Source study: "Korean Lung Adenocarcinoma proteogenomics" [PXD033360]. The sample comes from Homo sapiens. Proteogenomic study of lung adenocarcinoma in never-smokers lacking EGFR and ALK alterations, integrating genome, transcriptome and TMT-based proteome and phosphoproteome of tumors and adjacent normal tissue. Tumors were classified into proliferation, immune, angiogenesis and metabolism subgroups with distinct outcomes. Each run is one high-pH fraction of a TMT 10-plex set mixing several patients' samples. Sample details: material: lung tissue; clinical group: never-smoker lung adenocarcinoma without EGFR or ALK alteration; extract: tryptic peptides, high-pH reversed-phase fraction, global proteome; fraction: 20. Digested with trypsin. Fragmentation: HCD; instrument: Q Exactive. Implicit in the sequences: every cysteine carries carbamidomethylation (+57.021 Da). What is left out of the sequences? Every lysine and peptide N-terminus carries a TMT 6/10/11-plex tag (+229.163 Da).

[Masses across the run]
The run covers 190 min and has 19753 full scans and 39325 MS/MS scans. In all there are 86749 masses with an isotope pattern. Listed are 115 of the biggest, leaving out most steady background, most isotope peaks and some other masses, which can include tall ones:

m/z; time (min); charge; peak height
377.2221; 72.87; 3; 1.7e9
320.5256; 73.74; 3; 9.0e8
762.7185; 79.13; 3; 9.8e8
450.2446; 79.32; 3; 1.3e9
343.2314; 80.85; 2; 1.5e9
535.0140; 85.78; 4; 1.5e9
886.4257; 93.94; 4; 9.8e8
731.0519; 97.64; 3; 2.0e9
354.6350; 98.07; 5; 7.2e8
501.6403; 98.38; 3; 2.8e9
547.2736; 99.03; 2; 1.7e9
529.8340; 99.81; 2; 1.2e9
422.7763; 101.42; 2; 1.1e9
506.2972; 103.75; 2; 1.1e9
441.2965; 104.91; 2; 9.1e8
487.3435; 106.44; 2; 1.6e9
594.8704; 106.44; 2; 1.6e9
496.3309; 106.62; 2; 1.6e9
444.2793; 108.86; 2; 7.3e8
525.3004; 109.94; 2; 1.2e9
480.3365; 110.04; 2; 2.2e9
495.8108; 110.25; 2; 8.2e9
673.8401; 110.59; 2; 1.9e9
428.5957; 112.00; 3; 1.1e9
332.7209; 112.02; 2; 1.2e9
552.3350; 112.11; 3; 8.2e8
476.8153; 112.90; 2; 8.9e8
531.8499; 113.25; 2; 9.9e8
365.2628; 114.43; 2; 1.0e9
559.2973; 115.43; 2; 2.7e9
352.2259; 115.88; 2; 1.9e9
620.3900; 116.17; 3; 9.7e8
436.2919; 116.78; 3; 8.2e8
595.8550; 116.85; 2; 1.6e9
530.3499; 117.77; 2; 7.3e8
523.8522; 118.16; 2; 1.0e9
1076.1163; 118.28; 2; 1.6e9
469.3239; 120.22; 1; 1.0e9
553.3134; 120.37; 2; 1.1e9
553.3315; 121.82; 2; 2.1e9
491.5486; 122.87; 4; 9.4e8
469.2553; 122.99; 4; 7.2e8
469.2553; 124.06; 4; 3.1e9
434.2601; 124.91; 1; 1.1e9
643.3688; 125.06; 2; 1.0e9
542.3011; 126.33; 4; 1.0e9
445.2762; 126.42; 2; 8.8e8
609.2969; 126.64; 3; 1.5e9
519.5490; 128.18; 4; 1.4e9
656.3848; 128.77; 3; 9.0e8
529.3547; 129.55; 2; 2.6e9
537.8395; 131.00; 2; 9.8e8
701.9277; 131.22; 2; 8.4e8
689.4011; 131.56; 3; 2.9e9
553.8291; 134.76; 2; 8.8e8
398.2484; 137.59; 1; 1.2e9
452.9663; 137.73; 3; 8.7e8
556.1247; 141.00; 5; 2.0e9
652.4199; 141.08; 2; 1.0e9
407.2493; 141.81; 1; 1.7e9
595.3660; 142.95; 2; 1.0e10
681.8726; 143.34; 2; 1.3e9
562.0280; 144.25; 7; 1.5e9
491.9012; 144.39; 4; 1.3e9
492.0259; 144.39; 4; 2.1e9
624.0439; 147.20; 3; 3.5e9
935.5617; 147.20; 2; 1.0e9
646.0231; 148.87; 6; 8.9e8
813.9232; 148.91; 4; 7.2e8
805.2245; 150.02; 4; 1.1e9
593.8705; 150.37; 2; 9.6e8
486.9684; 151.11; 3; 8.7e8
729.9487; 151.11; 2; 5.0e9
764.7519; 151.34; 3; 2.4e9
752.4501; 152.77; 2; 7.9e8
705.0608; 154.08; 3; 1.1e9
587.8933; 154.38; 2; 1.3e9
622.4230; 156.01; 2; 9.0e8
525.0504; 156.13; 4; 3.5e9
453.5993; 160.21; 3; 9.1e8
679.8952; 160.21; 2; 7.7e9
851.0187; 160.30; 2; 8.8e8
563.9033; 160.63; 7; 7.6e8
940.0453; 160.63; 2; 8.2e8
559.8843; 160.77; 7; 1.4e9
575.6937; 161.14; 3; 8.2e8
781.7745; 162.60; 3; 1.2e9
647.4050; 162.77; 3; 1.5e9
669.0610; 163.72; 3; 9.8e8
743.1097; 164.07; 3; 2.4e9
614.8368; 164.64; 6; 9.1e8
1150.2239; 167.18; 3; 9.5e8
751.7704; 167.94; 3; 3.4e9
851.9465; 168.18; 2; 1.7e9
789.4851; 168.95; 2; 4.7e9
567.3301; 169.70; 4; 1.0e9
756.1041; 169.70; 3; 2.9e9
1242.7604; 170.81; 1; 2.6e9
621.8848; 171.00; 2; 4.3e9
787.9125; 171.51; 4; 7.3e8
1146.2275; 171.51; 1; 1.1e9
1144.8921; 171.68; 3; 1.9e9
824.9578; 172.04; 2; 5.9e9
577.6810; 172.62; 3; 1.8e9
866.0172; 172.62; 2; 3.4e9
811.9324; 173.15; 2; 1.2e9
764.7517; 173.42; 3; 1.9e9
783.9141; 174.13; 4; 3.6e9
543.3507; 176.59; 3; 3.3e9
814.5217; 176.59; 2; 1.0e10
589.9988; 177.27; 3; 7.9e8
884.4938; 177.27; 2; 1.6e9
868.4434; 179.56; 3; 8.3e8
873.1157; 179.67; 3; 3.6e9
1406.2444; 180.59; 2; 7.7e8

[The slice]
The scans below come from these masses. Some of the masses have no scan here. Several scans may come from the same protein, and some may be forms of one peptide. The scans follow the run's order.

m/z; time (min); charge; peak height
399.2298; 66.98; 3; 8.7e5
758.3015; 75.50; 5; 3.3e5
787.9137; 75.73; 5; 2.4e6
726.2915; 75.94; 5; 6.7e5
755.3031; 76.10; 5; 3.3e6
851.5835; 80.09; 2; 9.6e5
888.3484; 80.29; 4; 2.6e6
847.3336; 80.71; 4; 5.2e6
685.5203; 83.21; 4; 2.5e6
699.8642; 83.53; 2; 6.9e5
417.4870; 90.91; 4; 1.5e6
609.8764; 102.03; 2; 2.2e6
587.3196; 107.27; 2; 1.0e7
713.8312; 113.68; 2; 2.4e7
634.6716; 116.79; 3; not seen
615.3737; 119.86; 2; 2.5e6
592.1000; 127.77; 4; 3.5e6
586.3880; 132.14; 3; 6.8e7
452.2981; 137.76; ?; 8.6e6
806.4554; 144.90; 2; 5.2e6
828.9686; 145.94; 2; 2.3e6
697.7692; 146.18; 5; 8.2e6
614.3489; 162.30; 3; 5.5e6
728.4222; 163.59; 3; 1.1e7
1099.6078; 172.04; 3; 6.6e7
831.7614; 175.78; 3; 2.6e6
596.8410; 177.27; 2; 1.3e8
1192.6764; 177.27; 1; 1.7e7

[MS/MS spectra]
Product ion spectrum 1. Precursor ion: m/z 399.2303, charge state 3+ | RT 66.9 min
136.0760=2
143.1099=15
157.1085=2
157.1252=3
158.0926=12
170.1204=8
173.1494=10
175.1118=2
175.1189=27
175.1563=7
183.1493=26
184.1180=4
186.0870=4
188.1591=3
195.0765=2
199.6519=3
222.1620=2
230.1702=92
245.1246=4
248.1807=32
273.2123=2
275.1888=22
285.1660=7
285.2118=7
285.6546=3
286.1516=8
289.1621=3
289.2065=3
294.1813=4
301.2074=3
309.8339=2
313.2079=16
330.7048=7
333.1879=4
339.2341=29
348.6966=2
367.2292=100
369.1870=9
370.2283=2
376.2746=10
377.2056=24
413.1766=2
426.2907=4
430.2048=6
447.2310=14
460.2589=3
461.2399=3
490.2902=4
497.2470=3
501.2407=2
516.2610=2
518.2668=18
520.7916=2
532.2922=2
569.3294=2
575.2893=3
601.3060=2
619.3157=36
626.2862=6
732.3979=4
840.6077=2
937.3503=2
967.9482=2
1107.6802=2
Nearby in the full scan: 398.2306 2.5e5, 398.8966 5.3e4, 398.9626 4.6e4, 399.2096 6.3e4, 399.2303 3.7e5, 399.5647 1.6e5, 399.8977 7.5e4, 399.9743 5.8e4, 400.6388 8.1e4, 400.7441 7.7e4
Putative IDs:
1. HPLTANASR: 99%
Source protein: 1-phosphatidylinositol 4,5-bisphosphate phosphodiesterase beta-2 (PLCB2, Q00722)
Fragment matches: y1 175.1189 | y3 333.1879 | y4 447.2310 | y5 518.2668 | y6 619.3157 | y7 732.3979 | b1 367.2292 | b1++ 184.1180 | y1-H2O 157.1085 | y1-NH3 158.0926 | y2-NH3 245.1246 | y4-NH3 430.2048 | y5-NH3 501.2407 | y6-H2O 601.3060 | b4-H2O++ 330.7048 | a1 339.2341 | AN internal 186.0870 | cleaved tag 230.1702

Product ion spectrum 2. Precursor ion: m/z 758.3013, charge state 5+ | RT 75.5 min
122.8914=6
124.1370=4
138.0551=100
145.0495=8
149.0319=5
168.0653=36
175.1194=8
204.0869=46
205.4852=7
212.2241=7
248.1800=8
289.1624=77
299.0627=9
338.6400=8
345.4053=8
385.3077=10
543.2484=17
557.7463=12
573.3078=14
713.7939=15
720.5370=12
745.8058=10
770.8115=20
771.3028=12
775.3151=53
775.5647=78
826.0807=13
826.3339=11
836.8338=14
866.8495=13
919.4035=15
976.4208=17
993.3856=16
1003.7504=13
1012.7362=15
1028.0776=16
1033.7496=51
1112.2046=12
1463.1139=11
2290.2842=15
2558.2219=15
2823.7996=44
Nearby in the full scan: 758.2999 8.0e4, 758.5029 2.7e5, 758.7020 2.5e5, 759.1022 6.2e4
Putative IDs:
1. DVECGEGHFCHDN(+892.32)QTCCRDNR: 90%
Source protein: Progranulin (GRN, P28799)
Fragment matches: y1 175.1194 | y2 289.1624 | b3 573.3078 | b6 919.4035 | b7 976.4208 | b12++ 836.8338 | oxonium HexNAc fragment 138.0551 | oxonium HexNAc-2H2O 168.0653 | oxonium HexNAc 204.0869 | Y1++++ 775.3151 | Y2++++ 826.0807 | Y1++++ iso1 775.5647 | Y2++++ iso1 826.3339

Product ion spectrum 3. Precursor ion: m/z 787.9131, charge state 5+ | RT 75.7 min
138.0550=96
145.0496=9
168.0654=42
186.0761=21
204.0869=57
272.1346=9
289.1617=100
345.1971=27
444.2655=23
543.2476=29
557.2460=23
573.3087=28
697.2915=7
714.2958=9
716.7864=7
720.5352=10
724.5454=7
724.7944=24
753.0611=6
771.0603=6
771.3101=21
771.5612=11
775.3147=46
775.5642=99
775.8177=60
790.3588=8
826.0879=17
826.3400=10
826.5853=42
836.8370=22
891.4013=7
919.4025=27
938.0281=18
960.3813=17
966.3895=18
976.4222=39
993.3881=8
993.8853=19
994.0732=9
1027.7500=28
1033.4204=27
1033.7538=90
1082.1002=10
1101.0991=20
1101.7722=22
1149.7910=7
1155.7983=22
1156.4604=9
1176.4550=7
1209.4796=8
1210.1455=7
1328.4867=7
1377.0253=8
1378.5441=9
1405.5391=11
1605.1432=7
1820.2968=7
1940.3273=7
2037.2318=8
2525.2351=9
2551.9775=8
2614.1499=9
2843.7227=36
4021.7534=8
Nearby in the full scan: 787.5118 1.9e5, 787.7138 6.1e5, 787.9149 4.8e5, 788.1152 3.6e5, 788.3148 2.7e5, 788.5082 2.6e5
Putative IDs:
1. DVECGEGHFCHDN(+1038.38)QTCCRDNR at M+2: 90%
Source protein: Progranulin (GRN, P28799)
Fragment matches: y2 289.1617 | y14++ 960.3813 | b1 345.1971 | b2 444.2655 | b3 573.3087 | b5 790.3588 | b6 919.4025 | b7 976.4222 | b8++ 557.2460 | b12++ 836.8370 | y2-NH3 272.1346 | oxonium HexNAc fragment 138.0550 | oxonium HexNAc-2H2O 168.0654 | oxonium HexNAc-H2O 186.0761 | oxonium HexNAc 204.0869 | Y0++++ 724.5454 | Y1++++ 775.3147 | Y2++++ 826.0879 | Y1+++ 1033.4204 | Y1+Fuc+++ 1082.1002 | Y2+Fuc+++ 1149.7910 | Y0++++ iso1 724.7944 | Y1++++ iso1 775.5642 | Y1++++ iso2 775.8177 | Y2++++ iso1 826.3400 | Y2++++ iso2 826.5853 | Y1+++ iso1 1033.7538

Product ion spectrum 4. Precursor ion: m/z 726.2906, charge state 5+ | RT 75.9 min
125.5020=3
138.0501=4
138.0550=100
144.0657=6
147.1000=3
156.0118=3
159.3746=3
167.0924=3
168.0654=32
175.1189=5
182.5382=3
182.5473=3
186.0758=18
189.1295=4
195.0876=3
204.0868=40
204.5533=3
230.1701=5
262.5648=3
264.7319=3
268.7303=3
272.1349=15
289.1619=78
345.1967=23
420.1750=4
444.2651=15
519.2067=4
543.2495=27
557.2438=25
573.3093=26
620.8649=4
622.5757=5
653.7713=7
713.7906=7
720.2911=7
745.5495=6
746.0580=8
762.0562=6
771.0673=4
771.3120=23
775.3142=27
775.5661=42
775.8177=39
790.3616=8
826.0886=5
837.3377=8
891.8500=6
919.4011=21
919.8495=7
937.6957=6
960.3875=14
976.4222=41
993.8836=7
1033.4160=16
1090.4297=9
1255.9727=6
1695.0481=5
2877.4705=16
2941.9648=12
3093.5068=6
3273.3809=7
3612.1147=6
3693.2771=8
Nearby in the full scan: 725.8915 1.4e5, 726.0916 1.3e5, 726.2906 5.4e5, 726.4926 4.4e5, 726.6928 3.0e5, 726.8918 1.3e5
Putative IDs:
1. DVECGEGHFCHDN(+730.26)QTCCRDNR at M+2: 90%
Source protein: Progranulin (GRN, P28799)
Fragment matches: y1 175.1189 | y2 289.1619 | y13++ 891.8500 | y14++ 960.3875 | b1 345.1967 | b2 444.2651 | b3 573.3093 | b5 790.3616 | b6 919.4011 | b7 976.4222 | b8++ 557.2438 | y2-NH3 272.1349 | oxonium HexNAc fragment 138.0550 | oxonium HexNAc fragment 144.0657 | oxonium HexNAc-2H2O 168.0654 | oxonium HexNAc-H2O 186.0758 | oxonium HexNAc 204.0868 | Y1++++ 775.3142 | Y2++++ 826.0886 | Y1+++ 1033.4160 | GH-CO internal 167.0924 | GH internal 195.0876 | cleaved tag 230.1701 | Y1++++ iso1 775.5661 | Y1++++ iso2 775.8177

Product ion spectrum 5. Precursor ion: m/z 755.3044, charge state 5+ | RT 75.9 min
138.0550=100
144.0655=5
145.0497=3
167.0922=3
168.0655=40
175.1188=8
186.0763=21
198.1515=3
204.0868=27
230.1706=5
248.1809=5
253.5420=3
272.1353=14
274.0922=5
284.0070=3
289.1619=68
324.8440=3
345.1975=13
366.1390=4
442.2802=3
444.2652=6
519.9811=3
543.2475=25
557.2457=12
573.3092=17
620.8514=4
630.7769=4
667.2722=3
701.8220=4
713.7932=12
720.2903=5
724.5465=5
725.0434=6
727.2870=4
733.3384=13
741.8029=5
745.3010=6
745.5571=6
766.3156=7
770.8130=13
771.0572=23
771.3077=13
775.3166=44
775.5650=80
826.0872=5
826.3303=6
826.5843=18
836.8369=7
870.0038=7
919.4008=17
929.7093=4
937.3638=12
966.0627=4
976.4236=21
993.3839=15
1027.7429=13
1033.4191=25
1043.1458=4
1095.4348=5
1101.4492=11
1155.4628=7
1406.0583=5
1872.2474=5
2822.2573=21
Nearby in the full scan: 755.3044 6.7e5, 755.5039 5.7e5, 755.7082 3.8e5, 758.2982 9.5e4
Putative IDs:
1. DVECGEGHFCHDNQTCCRDNR, glycosylated (about 876 Da of glycan, composition uncertain), taking the precursor as the M+1 isotope peak: 90%
Source protein: Progranulin (GRN, P28799)
Fragment matches: y1 175.1188 | y2 289.1619 | b1 345.1975 | b2 444.2652 | b3 573.3092 | b4 733.3384 | b6 919.4008 | b7 976.4236 | b8++ 557.2457 | b9++ 630.7769 | b12++ 836.8369 | y2-NH3 272.1353 | oxonium HexNAc fragment 138.0550 | oxonium HexNAc fragment 144.0655 | oxonium HexNAc-2H2O 168.0655 | oxonium HexNAc-H2O 186.0763 | oxonium HexNAc 204.0868 | oxonium HexHexNAc 366.1390 | Y0++++ 724.5465 | Y1++++ 775.3166 | Y2++++ 826.0872 | Y1+++ 1033.4191 | cleaved tag 230.1706 | Y1++++ iso1 775.5650

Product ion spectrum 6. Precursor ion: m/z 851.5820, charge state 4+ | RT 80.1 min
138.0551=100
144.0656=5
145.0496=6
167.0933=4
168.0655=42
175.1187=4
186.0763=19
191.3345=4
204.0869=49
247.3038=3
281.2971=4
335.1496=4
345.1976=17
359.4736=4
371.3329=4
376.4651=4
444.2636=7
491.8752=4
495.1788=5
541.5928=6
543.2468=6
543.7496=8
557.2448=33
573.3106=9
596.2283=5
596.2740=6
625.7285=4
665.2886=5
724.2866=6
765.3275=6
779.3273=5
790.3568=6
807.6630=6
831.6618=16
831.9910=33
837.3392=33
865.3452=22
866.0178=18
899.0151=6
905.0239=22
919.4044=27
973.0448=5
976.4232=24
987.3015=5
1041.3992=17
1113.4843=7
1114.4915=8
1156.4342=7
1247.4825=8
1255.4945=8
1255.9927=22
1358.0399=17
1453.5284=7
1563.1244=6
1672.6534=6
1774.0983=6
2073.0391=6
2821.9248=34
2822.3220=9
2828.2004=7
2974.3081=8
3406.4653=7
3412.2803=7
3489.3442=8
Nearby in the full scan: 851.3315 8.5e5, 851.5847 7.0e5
Putative IDs:
1. DVECGEGHFCHDN(+892.32)QTCCR at M+1: 90%
Source protein: Progranulin (GRN, P28799)
Fragment matches: y1 175.1187 | y2 335.1496 | y3 495.1788 | y4 596.2283 | y5 724.2866 | y9++ 625.7285 | b1 345.1976 | b2 444.2636 | b3 573.3106 | b5 790.3568 | b6 919.4044 | b7 976.4232 | b8 1113.4843 | b8++ 557.2448 | b11++ 779.3273 | b12 1672.6534 | oxonium HexNAc fragment 138.0551 | oxonium HexNAc fragment 144.0656 | oxonium HexNAc-2H2O 168.0655 | oxonium HexNAc-H2O 186.0763 | oxonium HexNAc 204.0869 | Y0+++ 837.3392 | Y1+++ 905.0239 | Y0++ 1255.4945 | b8 iso1 1114.4915 | Y0++ iso1 1255.9927

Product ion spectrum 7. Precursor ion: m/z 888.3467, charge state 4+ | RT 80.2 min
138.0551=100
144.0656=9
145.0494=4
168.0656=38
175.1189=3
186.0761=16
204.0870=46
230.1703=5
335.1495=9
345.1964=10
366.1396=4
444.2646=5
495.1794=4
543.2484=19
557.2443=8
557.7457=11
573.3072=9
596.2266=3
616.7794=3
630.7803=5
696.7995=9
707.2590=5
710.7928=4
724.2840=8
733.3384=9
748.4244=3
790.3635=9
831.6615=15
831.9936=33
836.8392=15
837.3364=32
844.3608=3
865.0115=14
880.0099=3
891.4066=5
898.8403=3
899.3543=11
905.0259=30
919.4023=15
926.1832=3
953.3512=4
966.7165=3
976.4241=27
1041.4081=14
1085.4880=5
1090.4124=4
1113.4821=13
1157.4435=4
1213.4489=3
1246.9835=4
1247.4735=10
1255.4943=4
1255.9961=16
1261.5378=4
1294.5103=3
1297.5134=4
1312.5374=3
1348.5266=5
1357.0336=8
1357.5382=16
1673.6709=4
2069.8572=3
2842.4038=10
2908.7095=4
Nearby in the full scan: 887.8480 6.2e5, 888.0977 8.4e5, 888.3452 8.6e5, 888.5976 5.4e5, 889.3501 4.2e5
Putative IDs:
1. DVECGEGHFCHDNQTCCR carrying about 1038 Da of N-glycan of unsettled composition, taking the precursor as the M+2 isotope peak: 90%
Source protein: Progranulin (GRN, P28799)
Fragment matches: y1 175.1189 | y2 335.1495 | y3 495.1794 | y4 596.2266 | y5 724.2840 | y7 953.3512 | y8 1090.4124 | b1 345.1964 | b2 444.2646 | b3 573.3072 | b4 733.3384 | b5 790.3635 | b6 919.4023 | b7 976.4241 | b8 1113.4821 | b8++ 557.2443 | b9++ 630.7803 | b10++ 710.7928 | b12++ 836.8392 | y5-NH3 707.2590 | a6 891.4066 | a8 1085.4880 | oxonium HexNAc fragment 138.0551 | oxonium HexNAc fragment 144.0656 | oxonium HexNAc-2H2O 168.0656 | oxonium HexNAc-H2O 186.0761 | oxonium HexNAc 204.0870 | oxonium HexHexNAc 366.1396 | Y0+++ 837.3364 | Y1+++ 905.0259 | Y0++ 1255.4943 | Y1++ 1357.0336 | cleaved tag 230.1703 | b8++ iso1 557.7457 | Y1++ iso1 1357.5382

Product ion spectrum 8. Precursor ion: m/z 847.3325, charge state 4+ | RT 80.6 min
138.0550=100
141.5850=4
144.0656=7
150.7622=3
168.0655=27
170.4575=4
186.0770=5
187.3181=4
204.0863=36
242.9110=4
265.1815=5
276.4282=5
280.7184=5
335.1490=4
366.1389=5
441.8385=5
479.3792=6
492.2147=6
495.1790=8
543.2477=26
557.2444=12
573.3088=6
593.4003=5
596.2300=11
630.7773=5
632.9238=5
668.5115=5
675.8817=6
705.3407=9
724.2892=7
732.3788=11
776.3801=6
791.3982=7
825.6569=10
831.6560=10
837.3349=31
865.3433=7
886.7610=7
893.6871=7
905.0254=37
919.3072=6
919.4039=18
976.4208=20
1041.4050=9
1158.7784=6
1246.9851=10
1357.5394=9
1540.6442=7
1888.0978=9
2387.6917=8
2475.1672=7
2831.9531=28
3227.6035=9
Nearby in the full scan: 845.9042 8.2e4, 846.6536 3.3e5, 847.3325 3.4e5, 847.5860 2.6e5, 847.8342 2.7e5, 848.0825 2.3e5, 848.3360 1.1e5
Putative IDs:
1. DVECGEGHFCHDNQTCCR, glycosylated (about 876 Da of glycan, composition uncertain): 90%
Source protein: Progranulin (GRN, P28799)
Fragment matches: y2 335.1490 | y3 495.1790 | y4 596.2300 | y5 724.2892 | b3 573.3088 | b6 919.4039 | b7 976.4208 | b8++ 557.2444 | b9++ 630.7773 | oxonium HexNAc fragment 138.0550 | oxonium HexNAc fragment 144.0656 | oxonium HexNAc-2H2O 168.0655 | oxonium HexNAc-H2O 186.0770 | oxonium HexNAc 204.0863 | oxonium HexHexNAc 366.1389 | Y0+++ 837.3349 | Y1+++ 905.0254

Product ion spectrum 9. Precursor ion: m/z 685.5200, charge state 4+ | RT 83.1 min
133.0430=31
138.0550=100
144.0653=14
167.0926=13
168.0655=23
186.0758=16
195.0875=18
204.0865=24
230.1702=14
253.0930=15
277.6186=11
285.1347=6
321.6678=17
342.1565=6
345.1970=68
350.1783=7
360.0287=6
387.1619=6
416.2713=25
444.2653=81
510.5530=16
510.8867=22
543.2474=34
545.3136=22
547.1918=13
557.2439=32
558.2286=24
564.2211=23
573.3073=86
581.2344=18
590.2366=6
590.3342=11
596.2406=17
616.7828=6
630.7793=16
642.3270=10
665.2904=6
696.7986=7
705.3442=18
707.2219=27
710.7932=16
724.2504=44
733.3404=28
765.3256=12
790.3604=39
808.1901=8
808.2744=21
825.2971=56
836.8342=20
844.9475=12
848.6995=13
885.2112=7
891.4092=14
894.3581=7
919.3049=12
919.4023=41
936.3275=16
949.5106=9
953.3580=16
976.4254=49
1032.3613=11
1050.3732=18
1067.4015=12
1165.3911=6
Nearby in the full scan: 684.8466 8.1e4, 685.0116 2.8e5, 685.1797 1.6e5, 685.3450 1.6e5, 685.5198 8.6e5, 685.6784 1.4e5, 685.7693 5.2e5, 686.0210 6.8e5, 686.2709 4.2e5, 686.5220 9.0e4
Putative IDs:
1. DVECGEGHFCHDNQTCCRDN: 99%
Source protein: Progranulin (GRN, P28799)
Fragment matches: y4 564.2211 | y5 724.2504 | y6 825.2971 | y7 953.3580 | y8 1067.4015 | b1 345.1970 | b2 444.2653 | b3 573.3073 | b4 733.3404 | b5 790.3604 | b6 919.4023 | b7 976.4254 | b8++ 557.2439 | b9++ 630.7793 | b10++ 710.7932 | b12++ 836.8342 | b12+++ 558.2286 | b13+++ 596.2406 | y3-NH3 387.1619 | y4-NH3 547.1918 | y5-NH3 707.2219 | y6-NH3 808.2744 | y7-NH3 936.3275 | y8-NH3 1050.3732 | y9-NH3 1165.3911 | a2 416.2713 | a3 545.3136 | a4 705.3442 | a6 891.4092 | GH-CO internal 167.0926 | GH internal 195.0875 | HD internal 253.0930 | HF internal 285.1347 | GHF internal 342.1565 | imm C(cam) 133.0430 | cleaved tag 230.1702

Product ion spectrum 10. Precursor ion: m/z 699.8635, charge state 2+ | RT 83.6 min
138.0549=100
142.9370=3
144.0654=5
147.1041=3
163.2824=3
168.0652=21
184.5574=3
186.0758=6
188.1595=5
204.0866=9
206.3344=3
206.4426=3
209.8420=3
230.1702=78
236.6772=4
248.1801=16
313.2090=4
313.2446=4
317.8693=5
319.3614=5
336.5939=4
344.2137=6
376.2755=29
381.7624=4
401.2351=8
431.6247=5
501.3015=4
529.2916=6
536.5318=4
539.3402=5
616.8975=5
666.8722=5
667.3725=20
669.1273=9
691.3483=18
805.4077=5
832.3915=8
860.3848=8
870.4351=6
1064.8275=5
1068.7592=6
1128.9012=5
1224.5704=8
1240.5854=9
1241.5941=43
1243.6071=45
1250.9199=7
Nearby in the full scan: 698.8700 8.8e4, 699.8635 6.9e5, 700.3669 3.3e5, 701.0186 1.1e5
Putative IDs:
1. NGQGNCYK: 95%
Source protein: Ribonuclease pancreatic (RNASE1, P07998)
Fragment matches: y1 376.2755 | y2 539.3402 | y5 870.4351 | b1 344.2137 | b2 401.2351 | b3 529.2916 | b6 860.3848 | a3 501.3015 | a6 832.3915 | parent-NH3++ 691.3483 | cleaved tag 230.1702

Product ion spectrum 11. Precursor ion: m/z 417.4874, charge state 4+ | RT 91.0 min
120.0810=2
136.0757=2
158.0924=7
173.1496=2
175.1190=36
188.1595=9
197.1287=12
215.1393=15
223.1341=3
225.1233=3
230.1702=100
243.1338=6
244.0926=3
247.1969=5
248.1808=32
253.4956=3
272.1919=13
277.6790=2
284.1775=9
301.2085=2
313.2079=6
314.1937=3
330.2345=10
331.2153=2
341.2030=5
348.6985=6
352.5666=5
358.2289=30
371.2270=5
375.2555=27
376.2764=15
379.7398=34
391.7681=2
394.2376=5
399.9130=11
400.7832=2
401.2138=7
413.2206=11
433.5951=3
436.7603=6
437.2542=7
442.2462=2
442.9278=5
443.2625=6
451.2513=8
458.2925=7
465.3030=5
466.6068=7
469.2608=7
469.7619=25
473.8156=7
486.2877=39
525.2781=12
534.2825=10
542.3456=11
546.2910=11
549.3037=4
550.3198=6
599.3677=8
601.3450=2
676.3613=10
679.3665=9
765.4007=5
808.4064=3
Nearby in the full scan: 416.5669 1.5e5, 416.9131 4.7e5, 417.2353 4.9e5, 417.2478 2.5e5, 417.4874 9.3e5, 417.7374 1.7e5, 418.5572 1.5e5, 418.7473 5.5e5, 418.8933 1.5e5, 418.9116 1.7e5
Putative IDs:
1. QQLELEEVHRR at M+1: 99%
Source protein: Centrosomal protein of 131 kDa (CEP131, Q9UPN4)
Fragment matches: y1 175.1190 | y4++ 284.1775 | y5++ 348.6985 | y6++ 413.2206 | y7++ 469.7619 | y8++ 534.2825 | b1 358.2289 | b2 486.2877 | b3 599.3677 | y1-NH3 158.0924 | y2-H2O 313.2079 | y2-NH3 314.1937 | y3-NH3 451.2513 | y4-NH3 550.3198 | y5-NH3 679.3665 | y6-NH3 808.4064 | y8-H2O++ 525.2781 | b2-NH3 469.2608 | a1 330.2345 | a2 458.2925 | cleaved tag 230.1702

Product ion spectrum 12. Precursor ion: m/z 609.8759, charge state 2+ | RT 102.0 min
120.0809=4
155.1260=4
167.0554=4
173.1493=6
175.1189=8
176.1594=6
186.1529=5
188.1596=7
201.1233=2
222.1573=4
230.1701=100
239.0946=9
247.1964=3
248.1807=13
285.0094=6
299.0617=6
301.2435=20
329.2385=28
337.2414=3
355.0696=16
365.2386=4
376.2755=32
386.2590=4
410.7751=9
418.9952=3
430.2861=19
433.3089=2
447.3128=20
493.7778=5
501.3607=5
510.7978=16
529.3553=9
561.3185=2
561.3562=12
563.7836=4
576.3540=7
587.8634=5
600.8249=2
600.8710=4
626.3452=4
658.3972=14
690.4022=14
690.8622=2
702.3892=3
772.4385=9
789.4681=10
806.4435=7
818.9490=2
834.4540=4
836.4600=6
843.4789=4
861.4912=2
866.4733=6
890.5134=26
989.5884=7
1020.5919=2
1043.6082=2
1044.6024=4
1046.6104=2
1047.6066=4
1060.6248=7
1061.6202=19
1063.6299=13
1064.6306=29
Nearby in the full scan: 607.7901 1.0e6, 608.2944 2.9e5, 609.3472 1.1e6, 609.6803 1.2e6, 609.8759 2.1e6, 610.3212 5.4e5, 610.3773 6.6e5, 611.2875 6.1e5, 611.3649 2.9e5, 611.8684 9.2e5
Putative IDs:
1. VTVENAK: 99%
Source protein: Cell cycle checkpoint protein RAD1 (RAD1, O60671)
Fragment matches: y1 376.2755 | y2 447.3128 | y3 561.3562 | y4 690.4022 | y5 789.4681 | y6 890.5134 | b1 329.2385 | b2 430.2861 | b3 529.3553 | b4 658.3972 | b5 772.4385 | b6 843.4789 | a1 301.2435 | a3 501.3607 | parent-H2O++ 600.8710 | cleaved tag 230.1701

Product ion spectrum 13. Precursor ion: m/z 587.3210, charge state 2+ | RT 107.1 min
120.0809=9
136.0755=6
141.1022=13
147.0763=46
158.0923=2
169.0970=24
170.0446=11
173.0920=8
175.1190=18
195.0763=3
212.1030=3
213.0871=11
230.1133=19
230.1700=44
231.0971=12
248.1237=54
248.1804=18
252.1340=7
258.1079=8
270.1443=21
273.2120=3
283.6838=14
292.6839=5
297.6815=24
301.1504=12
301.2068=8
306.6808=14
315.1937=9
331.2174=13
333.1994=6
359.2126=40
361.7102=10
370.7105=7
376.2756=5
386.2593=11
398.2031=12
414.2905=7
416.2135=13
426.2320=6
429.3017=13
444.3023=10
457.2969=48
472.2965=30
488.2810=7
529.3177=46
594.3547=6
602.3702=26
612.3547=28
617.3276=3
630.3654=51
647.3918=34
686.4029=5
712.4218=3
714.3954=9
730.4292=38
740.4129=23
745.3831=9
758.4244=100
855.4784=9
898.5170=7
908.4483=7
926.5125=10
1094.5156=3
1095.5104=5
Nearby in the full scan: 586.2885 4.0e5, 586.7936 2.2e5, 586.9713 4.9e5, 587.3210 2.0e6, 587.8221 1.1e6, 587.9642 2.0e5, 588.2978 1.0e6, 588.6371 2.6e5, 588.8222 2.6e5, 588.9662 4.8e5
Putative IDs:
1. ELGTQPATQ: 99%
Source protein: Apolipoprotein A-II (APOA2, P02652)
Fragment matches: y1 147.0763 | y2 248.1237 | y4 416.2135 | b1 359.2126 | b2 472.2965 | b3 529.3177 | b4 630.3654 | b5 758.4244 | b6 855.4784 | b7 926.5125 | y2-H2O 230.1133 | y2-NH3 231.0971 | y3-H2O 301.1504 | y4-H2O 398.2031 | b4-H2O 612.3547 | b5-H2O 740.4129 | a1 331.2174 | a2 444.3023 | a4 602.3702 | a5 730.4292 | a7 898.5170 | PA-CO internal 141.1022 | PA internal 169.0970 | AT internal 173.0920 | PAT-H2O internal 252.1340 | PAT internal 270.1443 | cleaved tag 230.1700

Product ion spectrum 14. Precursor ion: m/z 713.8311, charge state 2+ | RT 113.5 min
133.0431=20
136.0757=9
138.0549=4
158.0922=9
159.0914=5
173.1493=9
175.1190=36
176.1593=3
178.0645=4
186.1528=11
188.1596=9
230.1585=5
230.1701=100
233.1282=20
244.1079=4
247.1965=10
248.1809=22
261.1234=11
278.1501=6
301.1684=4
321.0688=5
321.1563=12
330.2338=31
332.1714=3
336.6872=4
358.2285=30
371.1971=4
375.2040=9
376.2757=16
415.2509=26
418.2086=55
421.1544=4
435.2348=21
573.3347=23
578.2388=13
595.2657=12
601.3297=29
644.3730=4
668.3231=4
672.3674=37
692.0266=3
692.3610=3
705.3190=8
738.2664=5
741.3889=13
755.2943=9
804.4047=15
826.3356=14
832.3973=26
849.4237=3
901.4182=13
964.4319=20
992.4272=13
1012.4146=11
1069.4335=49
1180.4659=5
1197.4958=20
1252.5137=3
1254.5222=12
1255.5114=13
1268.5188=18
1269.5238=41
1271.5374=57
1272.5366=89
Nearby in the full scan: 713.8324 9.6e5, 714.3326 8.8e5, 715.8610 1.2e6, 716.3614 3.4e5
Putative IDs:
1. QGWACCPYR: 99%
Source protein: Progranulin (GRN, P28799)
Fragment matches: y1 175.1190 | y3 435.2348 | y4 595.2657 | y5 755.2943 | y6 826.3356 | y7 1012.4146 | y8 1069.4335 | b1 358.2285 | b2 415.2509 | b3 601.3297 | b4 672.3674 | b5 832.3973 | b6 992.4272 | y1-NH3 158.0922 | y2-NH3 321.1563 | y3-NH3 418.2086 | y4-NH3 578.2388 | y5-NH3 738.2664 | a1 330.2338 | a3 573.3347 | a4 644.3730 | a5 804.4047 | a6 964.4319 | parent-NH3++ 705.3190 | PY-CO internal 233.1282 | GW internal 244.1079 | PY internal 261.1234 | CC internal 321.0688 | CPY internal 421.1544 | imm C(cam) 133.0431 | imm Y 136.0757 | imm W 159.0914 | cleaved tag 230.1701

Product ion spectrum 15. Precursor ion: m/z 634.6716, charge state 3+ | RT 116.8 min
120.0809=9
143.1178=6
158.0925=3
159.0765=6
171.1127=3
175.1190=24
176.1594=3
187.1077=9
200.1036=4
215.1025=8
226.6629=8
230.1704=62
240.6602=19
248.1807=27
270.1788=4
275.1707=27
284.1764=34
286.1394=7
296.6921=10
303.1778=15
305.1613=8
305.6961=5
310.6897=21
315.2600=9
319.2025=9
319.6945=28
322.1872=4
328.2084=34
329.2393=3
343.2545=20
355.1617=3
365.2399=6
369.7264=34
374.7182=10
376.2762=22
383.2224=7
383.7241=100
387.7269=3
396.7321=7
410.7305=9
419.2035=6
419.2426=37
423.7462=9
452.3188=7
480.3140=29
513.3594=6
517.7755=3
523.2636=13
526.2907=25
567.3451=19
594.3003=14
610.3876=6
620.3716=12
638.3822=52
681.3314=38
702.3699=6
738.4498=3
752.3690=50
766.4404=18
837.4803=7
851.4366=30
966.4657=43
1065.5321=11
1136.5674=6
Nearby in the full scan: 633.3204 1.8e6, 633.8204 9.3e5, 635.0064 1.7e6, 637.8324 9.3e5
Putative IDs:
1. LHSAQAVDVASASNFR: 99%
Source protein: Aminopeptidase B (RNPEP, Q9H4A4)
Fragment matches: y1 175.1190 | y2 322.1872 | y4 523.2636 | y5 594.3003 | y6 681.3314 | y7 752.3690 | y8 851.4366 | y9 966.4657 | y10 1065.5321 | y11 1136.5674 | b1 343.2545 | b2 480.3140 | b2++ 240.6602 | b3 567.3451 | b3++ 284.1764 | b4 638.3822 | b4++ 319.6945 | b5 766.4404 | b5++ 383.7241 | b6 837.4803 | b6++ 419.2426 | b8++ 526.2907 | y1-NH3 158.0925 | y2-NH3 305.1613 | y3-NH3 419.2035 | b3-H2O++ 275.1707 | b4-H2O 620.3716 | b4-H2O++ 310.6897 | b5-H2O++ 374.7182 | b6-NH3++ 410.7305 | b8-NH3++ 517.7755 | a1 315.2600 | a2 452.3188 | a4 610.3876 | a5 738.4498 | AV-CO internal 143.1178 | SA internal 159.0765 | AV internal 171.1127 | VD-CO internal 187.1077 | AQ internal 200.1036 | VD internal 215.1025 | AVD internal 286.1394 | imm F 120.0809 | cleaved tag 230.1704

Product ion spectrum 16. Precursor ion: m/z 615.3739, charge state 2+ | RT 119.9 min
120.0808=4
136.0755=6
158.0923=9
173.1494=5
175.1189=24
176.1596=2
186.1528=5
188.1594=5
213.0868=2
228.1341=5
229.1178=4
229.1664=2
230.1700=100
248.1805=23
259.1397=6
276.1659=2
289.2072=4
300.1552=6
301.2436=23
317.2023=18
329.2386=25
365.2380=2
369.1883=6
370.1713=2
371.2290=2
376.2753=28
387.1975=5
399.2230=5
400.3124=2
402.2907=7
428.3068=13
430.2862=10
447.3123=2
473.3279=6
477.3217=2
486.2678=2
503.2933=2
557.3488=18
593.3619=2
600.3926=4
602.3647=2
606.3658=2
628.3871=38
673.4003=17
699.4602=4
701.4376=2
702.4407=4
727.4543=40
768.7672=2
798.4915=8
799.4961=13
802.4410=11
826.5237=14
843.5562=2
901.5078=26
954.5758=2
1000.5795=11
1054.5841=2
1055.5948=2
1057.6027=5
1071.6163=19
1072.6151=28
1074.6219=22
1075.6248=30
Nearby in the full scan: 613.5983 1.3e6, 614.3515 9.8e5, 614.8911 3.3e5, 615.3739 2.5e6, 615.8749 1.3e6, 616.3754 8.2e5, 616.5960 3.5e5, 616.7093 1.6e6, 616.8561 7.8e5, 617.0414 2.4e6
Putative IDs:
1. VVEAVVQTR: 99%
Source protein: KN motif and ankyrin repeat domain-containing protein 1 (KANK1, Q14678)
Fragment matches: y1 175.1189 | y2 276.1659 | y4 503.2933 | y5 602.3647 | y6 673.4003 | y7 802.4410 | y8 901.5078 | b1 329.2386 | b2 428.3068 | b3 557.3488 | b4 628.3871 | b5 727.4543 | b6 826.5237 | b7 954.5758 | y1-NH3 158.0923 | y2-NH3 259.1397 | y3-NH3 387.1975 | y4-NH3 486.2678 | a1 301.2436 | a2 400.3124 | a4 600.3926 | a5 699.4602 | parent-H2O++ 606.3658 | VEA internal 300.1552 | VEAV internal 399.2230 | cleaved tag 230.1700

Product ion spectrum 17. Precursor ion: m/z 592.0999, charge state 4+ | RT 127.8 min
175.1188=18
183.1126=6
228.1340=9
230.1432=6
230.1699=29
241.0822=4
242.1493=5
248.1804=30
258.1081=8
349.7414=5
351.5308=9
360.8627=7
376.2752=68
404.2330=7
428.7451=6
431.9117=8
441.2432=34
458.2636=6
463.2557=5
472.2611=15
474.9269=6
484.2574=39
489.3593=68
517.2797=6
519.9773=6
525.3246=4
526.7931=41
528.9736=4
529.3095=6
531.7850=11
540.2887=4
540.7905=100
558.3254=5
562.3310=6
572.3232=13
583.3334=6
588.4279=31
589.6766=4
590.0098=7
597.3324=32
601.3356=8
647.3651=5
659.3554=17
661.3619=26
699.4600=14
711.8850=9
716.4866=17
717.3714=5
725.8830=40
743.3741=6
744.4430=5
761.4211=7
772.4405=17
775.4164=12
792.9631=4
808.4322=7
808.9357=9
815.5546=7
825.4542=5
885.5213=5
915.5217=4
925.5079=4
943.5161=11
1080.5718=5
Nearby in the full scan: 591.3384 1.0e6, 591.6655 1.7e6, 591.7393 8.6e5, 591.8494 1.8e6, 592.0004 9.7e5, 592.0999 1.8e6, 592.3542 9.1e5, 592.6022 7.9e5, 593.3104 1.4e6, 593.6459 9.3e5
Putative IDs:
1. REINNSHIQEVVQVIK at M+1: 99%
Source protein: 1-phosphatidylinositol 4,5-bisphosphate phosphodiesterase beta-2 (PLCB2, Q00722)
Fragment matches: y1 376.2752 | y2 489.3593 | y3 588.4279 | y4 716.4866 | y5 815.5546 | b5++ 428.7451 | b6 943.5161 | b6++ 472.2611 | b7 1080.5718 | b7++ 540.7905 | b7+++ 360.8627 | b8++ 597.3324 | b9++ 661.3619 | b9+++ 441.2432 | b10++ 725.8830 | b10+++ 484.2574 | b11++ 775.4164 | b11+++ 517.2797 | y4-NH3 699.4600 | b6-H2O 925.5079 | b6-H2O++ 463.2557 | b7-H2O++ 531.7850 | b10-NH3++ 717.3714 | a6 915.5217 | IN internal 228.1340 | IQ internal 242.1493 | QE internal 258.1081 | cleaved tag 230.1699

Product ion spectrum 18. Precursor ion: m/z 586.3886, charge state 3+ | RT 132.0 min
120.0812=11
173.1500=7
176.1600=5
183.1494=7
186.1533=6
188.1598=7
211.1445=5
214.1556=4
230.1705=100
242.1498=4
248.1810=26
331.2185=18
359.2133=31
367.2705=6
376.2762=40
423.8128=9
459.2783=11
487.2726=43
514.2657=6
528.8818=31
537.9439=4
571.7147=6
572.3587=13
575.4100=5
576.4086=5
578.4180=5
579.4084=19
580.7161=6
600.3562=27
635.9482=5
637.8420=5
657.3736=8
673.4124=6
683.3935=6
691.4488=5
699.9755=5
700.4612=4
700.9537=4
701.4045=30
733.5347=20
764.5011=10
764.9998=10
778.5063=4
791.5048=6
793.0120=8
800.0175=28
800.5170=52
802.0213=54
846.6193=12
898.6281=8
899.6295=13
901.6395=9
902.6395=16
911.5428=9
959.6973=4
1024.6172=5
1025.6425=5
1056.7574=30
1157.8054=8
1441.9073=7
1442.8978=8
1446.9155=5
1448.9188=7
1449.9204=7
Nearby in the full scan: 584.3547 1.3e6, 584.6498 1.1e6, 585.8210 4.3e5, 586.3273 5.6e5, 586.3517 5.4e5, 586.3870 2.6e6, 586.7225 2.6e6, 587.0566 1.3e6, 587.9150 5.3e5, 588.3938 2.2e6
Putative IDs:
1. EQLTPLIKK: 99%
Source protein: Apolipoprotein A-II (APOA2, P02652)
Fragment matches: y1 376.2762 | y2 733.5347 | y2++ 367.2705 | y3 846.6193 | y3++ 423.8128 | y4 959.6973 | y5 1056.7574 | y5++ 528.8818 | y6 1157.8054 | y6++ 579.4084 | y7++ 635.9482 | y8++ 699.9755 | b1 359.2133 | b2 487.2726 | b3 600.3562 | b4 701.4045 | b6 911.5428 | b7 1024.6172 | b8++ 691.4488 | b4-H2O 683.3935 | a1 331.2185 | a2 459.2783 | a3 572.3587 | a4 673.4124 | parent-NH3+++ 580.7161 | PL-CO internal 183.1494 | PL internal 211.1445 | QL-CO internal 214.1556 | QL internal 242.1498 | cleaved tag 230.1705

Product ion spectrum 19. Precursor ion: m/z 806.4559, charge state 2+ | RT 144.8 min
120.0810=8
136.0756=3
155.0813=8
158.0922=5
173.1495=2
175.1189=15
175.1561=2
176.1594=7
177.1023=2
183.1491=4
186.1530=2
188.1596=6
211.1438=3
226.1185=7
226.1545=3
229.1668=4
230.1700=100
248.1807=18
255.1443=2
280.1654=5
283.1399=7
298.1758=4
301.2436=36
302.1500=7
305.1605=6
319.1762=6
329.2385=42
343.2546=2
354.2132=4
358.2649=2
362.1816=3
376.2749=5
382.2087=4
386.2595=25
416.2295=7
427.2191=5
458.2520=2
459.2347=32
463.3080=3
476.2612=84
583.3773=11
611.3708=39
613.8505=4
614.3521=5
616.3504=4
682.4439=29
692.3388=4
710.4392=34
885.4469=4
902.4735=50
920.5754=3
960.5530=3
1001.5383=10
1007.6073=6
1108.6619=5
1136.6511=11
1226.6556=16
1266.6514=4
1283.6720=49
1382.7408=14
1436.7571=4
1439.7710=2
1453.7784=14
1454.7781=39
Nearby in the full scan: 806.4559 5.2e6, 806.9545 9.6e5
Putative IDs:
1. VGPQVPLSEPGFR: 99%
Source protein: Epidermal growth factor receptor kinase substrate 8-like protein 2 (EPS8L2, Q9H6S3)
Fragment matches: y1 175.1189 | y4 476.2612 | y6 692.3388 | y8 902.4735 | y9 1001.5383 | y11 1226.6556 | y12 1283.6720 | b1 329.2385 | b2 386.2595 | b4 611.3708 | b5 710.4392 | b7 920.5754 | b8 1007.6073 | b9 1136.6511 | y1-NH3 158.0922 | y2-NH3 305.1605 | y3-NH3 362.1816 | y4-H2O 458.2520 | y4-NH3 459.2347 | y8-NH3 885.4469 | y12-NH3 1266.6514 | a1 301.2436 | a2 358.2649 | a4 583.3773 | a5 682.4439 | a9 1108.6619 | GP internal 155.0813 | PL-CO internal 183.1491 | PL internal 211.1438 | PQ internal 226.1185 | PLS-H2O internal 280.1654 | GPQ internal 283.1399 | PLS internal 298.1758 | PGF internal 302.1500 | GPQV internal 382.2087 | PLSE internal 427.2191 | imm F 120.0810 | cleaved tag 230.1700

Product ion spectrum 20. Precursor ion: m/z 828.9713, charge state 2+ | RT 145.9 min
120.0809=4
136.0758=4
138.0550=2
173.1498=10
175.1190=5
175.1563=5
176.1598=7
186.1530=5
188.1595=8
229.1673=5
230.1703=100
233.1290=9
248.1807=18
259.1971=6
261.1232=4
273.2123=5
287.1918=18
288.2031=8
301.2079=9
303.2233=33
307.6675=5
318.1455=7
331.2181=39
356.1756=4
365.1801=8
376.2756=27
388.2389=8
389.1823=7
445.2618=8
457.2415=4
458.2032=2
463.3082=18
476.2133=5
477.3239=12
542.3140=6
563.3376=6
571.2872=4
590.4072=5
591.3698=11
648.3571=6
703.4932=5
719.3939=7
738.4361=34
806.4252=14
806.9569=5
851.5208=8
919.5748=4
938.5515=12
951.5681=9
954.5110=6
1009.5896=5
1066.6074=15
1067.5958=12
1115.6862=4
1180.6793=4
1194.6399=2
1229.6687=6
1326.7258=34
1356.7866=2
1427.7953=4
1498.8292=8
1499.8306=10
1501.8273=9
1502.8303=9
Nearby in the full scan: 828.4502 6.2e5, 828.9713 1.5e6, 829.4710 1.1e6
Putative IDs:
1. TPYGASIFQSK: 99%
Source protein: Transducin-like enhancer protein 3 (TLE3, Q04726) (or a close relative)
Fragment matches: y1 376.2756 | y2 463.3082 | y3 591.3698 | y4 738.4361 | y5 851.5208 | y6 938.5515 | y7 1009.5896 | y8 1066.6074 | y9 1229.6687 | y10 1326.7258 | b1 331.2181 | b4 648.3571 | b5 719.3939 | b6 806.4252 | b9 1194.6399 | a1 303.2233 | a3 563.3376 | PY-CO internal 233.1290 | PY internal 261.1232 | PYG internal 318.1455 | PYGA internal 389.1823 | PYGAS internal 476.2133 | imm F 120.0809 | imm Y 136.0758 | cleaved tag 230.1703

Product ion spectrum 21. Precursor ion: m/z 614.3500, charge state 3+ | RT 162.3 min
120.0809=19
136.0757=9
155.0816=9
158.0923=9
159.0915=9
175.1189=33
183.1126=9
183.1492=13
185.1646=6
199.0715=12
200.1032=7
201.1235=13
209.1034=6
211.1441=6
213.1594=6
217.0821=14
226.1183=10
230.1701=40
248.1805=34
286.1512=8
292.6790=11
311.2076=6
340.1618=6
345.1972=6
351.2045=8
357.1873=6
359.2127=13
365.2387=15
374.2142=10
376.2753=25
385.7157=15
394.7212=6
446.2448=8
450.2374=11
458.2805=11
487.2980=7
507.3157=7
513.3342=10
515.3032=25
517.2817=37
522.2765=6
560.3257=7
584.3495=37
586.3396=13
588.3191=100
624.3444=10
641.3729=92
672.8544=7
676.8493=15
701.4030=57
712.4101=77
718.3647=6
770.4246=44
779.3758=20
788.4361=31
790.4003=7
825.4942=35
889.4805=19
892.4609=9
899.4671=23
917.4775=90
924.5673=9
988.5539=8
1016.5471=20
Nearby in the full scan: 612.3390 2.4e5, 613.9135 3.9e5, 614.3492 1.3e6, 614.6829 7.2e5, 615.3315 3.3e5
Putative IDs:
1. ESAALSEVLAGPLAQR: 99%
Source protein: Rho GTPase-activating protein 4 (ARHGAP4, P98171)
Fragment matches: y1 175.1189 | y3 374.2142 | y4 487.2980 | y5 584.3495 | y5++ 292.6790 | y6 641.3729 | y7 712.4101 | y8 825.4942 | y9 924.5673 | b1 359.2127 | b2 446.2448 | b3 517.2817 | b4 588.3191 | b5 701.4030 | b6 788.4361 | b7 917.4775 | b8 1016.5471 | y1-NH3 158.0923 | y2-NH3 286.1512 | y3-NH3 357.1873 | y6-NH3 624.3444 | b6-H2O 770.4246 | b7-H2O 899.4671 | a4 560.3257 | a7 889.4805 | a8 988.5539 | GP internal 155.0816 | LS-H2O internal 183.1126 | PL-CO internal 183.1492 | VL-CO internal 185.1646 | SE-H2O internal 199.0715 | AQ internal 200.1032 | LS internal 201.1235 | PL internal 211.1441 | VL internal 213.1594 | SE internal 217.0821 | AGP internal 226.1183 | cleaved tag 230.1701

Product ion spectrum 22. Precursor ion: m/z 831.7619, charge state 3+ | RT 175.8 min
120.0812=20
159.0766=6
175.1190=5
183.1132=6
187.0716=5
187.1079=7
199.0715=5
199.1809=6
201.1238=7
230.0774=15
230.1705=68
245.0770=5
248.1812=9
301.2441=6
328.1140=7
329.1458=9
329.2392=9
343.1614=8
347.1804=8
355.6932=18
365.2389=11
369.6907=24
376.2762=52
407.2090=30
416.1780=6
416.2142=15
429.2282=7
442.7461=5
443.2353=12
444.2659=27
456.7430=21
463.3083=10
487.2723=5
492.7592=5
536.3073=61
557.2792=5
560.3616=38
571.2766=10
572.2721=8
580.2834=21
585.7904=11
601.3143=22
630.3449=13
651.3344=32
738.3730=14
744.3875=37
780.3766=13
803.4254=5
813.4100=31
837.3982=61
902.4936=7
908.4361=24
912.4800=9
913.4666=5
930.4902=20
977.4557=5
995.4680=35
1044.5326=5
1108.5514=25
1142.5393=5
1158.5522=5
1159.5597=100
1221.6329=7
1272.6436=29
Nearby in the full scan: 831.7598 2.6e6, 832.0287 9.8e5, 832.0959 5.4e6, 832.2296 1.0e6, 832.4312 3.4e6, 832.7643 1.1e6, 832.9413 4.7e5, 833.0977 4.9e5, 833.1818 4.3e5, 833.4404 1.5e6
Putative IDs:
1. VDWNSVNDLILSAGEDCK: 99%
Source protein: Isoform IFT80-L of Intraflagellar transport protein 80 homolog (IFT80, Q9P2H3-3) (or a close relative)
Fragment matches: y1 376.2762 | y2 536.3073 | y3 651.3344 | y4 780.3766 | y5 837.3982 | y6 908.4361 | y7 995.4680 | y8 1108.5514 | y9 1221.6329 | b1 329.2392 | b2 444.2659 | b3 630.3449 | b4 744.3875 | b6 930.4902 | b7 1044.5326 | b8 1159.5597 | b9 1272.6436 | y7-H2O 977.4557 | b5-H2O 813.4100 | b6-H2O 912.4800 | b6-NH3 913.4666 | b8-NH3 1142.5393 | a1 301.2441 | a6 902.4936 | SA internal 159.0766 | LS-H2O internal 183.1132 | GE internal 187.0716 | SV internal 187.1079 | LS internal 201.1238 | ND internal 230.0774 | ED internal 245.0770 | VND internal 329.1458 | NDL internal 343.1614 | SVND internal 416.1780 | cleaved tag 230.1705

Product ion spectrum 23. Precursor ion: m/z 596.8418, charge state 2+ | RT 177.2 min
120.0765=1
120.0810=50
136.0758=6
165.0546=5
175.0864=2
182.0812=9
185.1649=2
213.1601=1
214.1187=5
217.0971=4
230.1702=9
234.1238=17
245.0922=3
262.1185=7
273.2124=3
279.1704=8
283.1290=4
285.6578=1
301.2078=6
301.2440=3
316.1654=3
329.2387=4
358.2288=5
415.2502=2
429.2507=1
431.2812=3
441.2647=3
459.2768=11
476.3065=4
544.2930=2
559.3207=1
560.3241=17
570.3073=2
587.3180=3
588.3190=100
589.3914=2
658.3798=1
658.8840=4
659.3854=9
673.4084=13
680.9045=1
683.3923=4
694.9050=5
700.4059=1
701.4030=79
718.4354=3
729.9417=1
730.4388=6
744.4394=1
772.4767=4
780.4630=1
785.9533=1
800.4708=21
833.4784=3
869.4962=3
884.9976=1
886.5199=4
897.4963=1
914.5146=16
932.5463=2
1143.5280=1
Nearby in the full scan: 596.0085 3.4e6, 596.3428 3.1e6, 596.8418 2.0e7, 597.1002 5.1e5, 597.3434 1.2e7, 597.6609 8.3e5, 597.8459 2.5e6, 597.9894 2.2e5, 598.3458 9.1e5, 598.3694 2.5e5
Putative IDs:
1. AGTELVNFL: 99%
Source protein: Apolipoprotein A-II (APOA2, P02652)
Fragment matches: y2 279.1704 | b1 301.2078 | b2 358.2288 | b3 459.2768 | b4 588.3190 | b5 701.4030 | b6 800.4708 | b7 914.5146 | b3-H2O 441.2647 | b4-H2O 570.3073 | b5-H2O 683.3923 | b7-NH3 897.4963 | a1 273.2124 | a3 431.2812 | a4 560.3241 | a5 673.4084 | a6 772.4767 | a7 886.5199 | LV-CO internal 185.1649 | LV internal 213.1601 | VN internal 214.1187 | NF-CO internal 234.1238 | NF internal 262.1185 | imm F 120.0810 | cleaved tag 230.1702

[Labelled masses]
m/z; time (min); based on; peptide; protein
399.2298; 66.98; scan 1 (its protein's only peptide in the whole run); HPLTANASR; PLCB2 (rests on one peptide)
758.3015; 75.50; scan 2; DVECGEGHFCHDN(+892.32)QTCCRDNR; GRN
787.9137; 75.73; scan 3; DVECGEGHFCHDN(+1038.38)QTCCRDNR at M+2; GRN
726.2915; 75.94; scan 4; DVECGEGHFCHDN(+730.26)QTCCRDNR at M+2; GRN
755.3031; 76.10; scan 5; DVECGEGHFCHDNQTCCRDNR, glycosylated (about 876 Da of glycan, composition uncertain), taking the precursor as the M+1 isotope peak; GRN
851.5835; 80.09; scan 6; DVECGEGHFCHDN(+892.32)QTCCR at M+1; GRN
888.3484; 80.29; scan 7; DVECGEGHFCHDNQTCCR carrying about 1038 Da of N-glycan of unsettled composition, taking the precursor as the M+2 isotope peak; GRN
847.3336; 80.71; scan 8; DVECGEGHFCHDNQTCCR, glycosylated (about 876 Da of glycan, composition uncertain); GRN
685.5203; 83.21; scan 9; DVECGEGHFCHDNQTCCRDN; GRN
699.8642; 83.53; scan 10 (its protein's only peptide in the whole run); NGQGNCYK; RNASE1 (rests on one peptide)
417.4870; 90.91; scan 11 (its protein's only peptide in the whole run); QQLELEEVHRR at M+1; CEP131 (rests on one peptide)
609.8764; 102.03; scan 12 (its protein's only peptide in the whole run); VTVENAK; RAD1 (rests on one peptide)
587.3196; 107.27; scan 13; ELGTQPATQ; APOA2
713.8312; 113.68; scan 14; QGWACCPYR; GRN
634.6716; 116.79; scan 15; LHSAQAVDVASASNFR; RNPEP
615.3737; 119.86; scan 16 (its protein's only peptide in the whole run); VVEAVVQTR; KANK1 (rests on one peptide)
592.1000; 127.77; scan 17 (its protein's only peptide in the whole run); REINNSHIQEVVQVIK at M+1; PLCB2 (rests on one peptide)
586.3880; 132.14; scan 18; EQLTPLIKK; APOA2
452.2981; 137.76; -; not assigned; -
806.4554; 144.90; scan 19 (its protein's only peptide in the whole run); VGPQVPLSEPGFR; EPS8L2 (rests on one peptide)
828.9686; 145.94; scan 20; TPYGASIFQSK; TLE3 (or a close relative)
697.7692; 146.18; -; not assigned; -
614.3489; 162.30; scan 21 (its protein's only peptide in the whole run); ESAALSEVLAGPLAQR; ARHGAP4 (rests on one peptide)
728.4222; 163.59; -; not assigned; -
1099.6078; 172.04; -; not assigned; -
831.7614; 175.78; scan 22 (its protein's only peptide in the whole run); VDWNSVNDLILSAGEDCK; IFT80 (or a close relative) (rests on one peptide)
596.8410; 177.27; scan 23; AGTELVNFL; APOA2
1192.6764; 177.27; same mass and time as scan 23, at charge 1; AGTELVNFL; APOA2

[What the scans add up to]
- Scans 1 and 17: 2 peptides of 1-phosphatidylinositol 4,5-bisphosphate phosphodiesterase beta-2 (PLCB2, Q00722). These scans cover residues 136-144 and 1073-1088 of its 1185 residues.
- Scans 2, 3, 4, 5, 6, 7, 8, 9 and 14: 4 peptides of Progranulin (GRN, P28799). These scans cover residues 518-547 of its 593 residues.
- Scans 13, 18 and 23: 3 peptides of Apolipoprotein A-II (APOA2, P02652). These scans cover residues 70-87 and 92-100 of its 100 residues.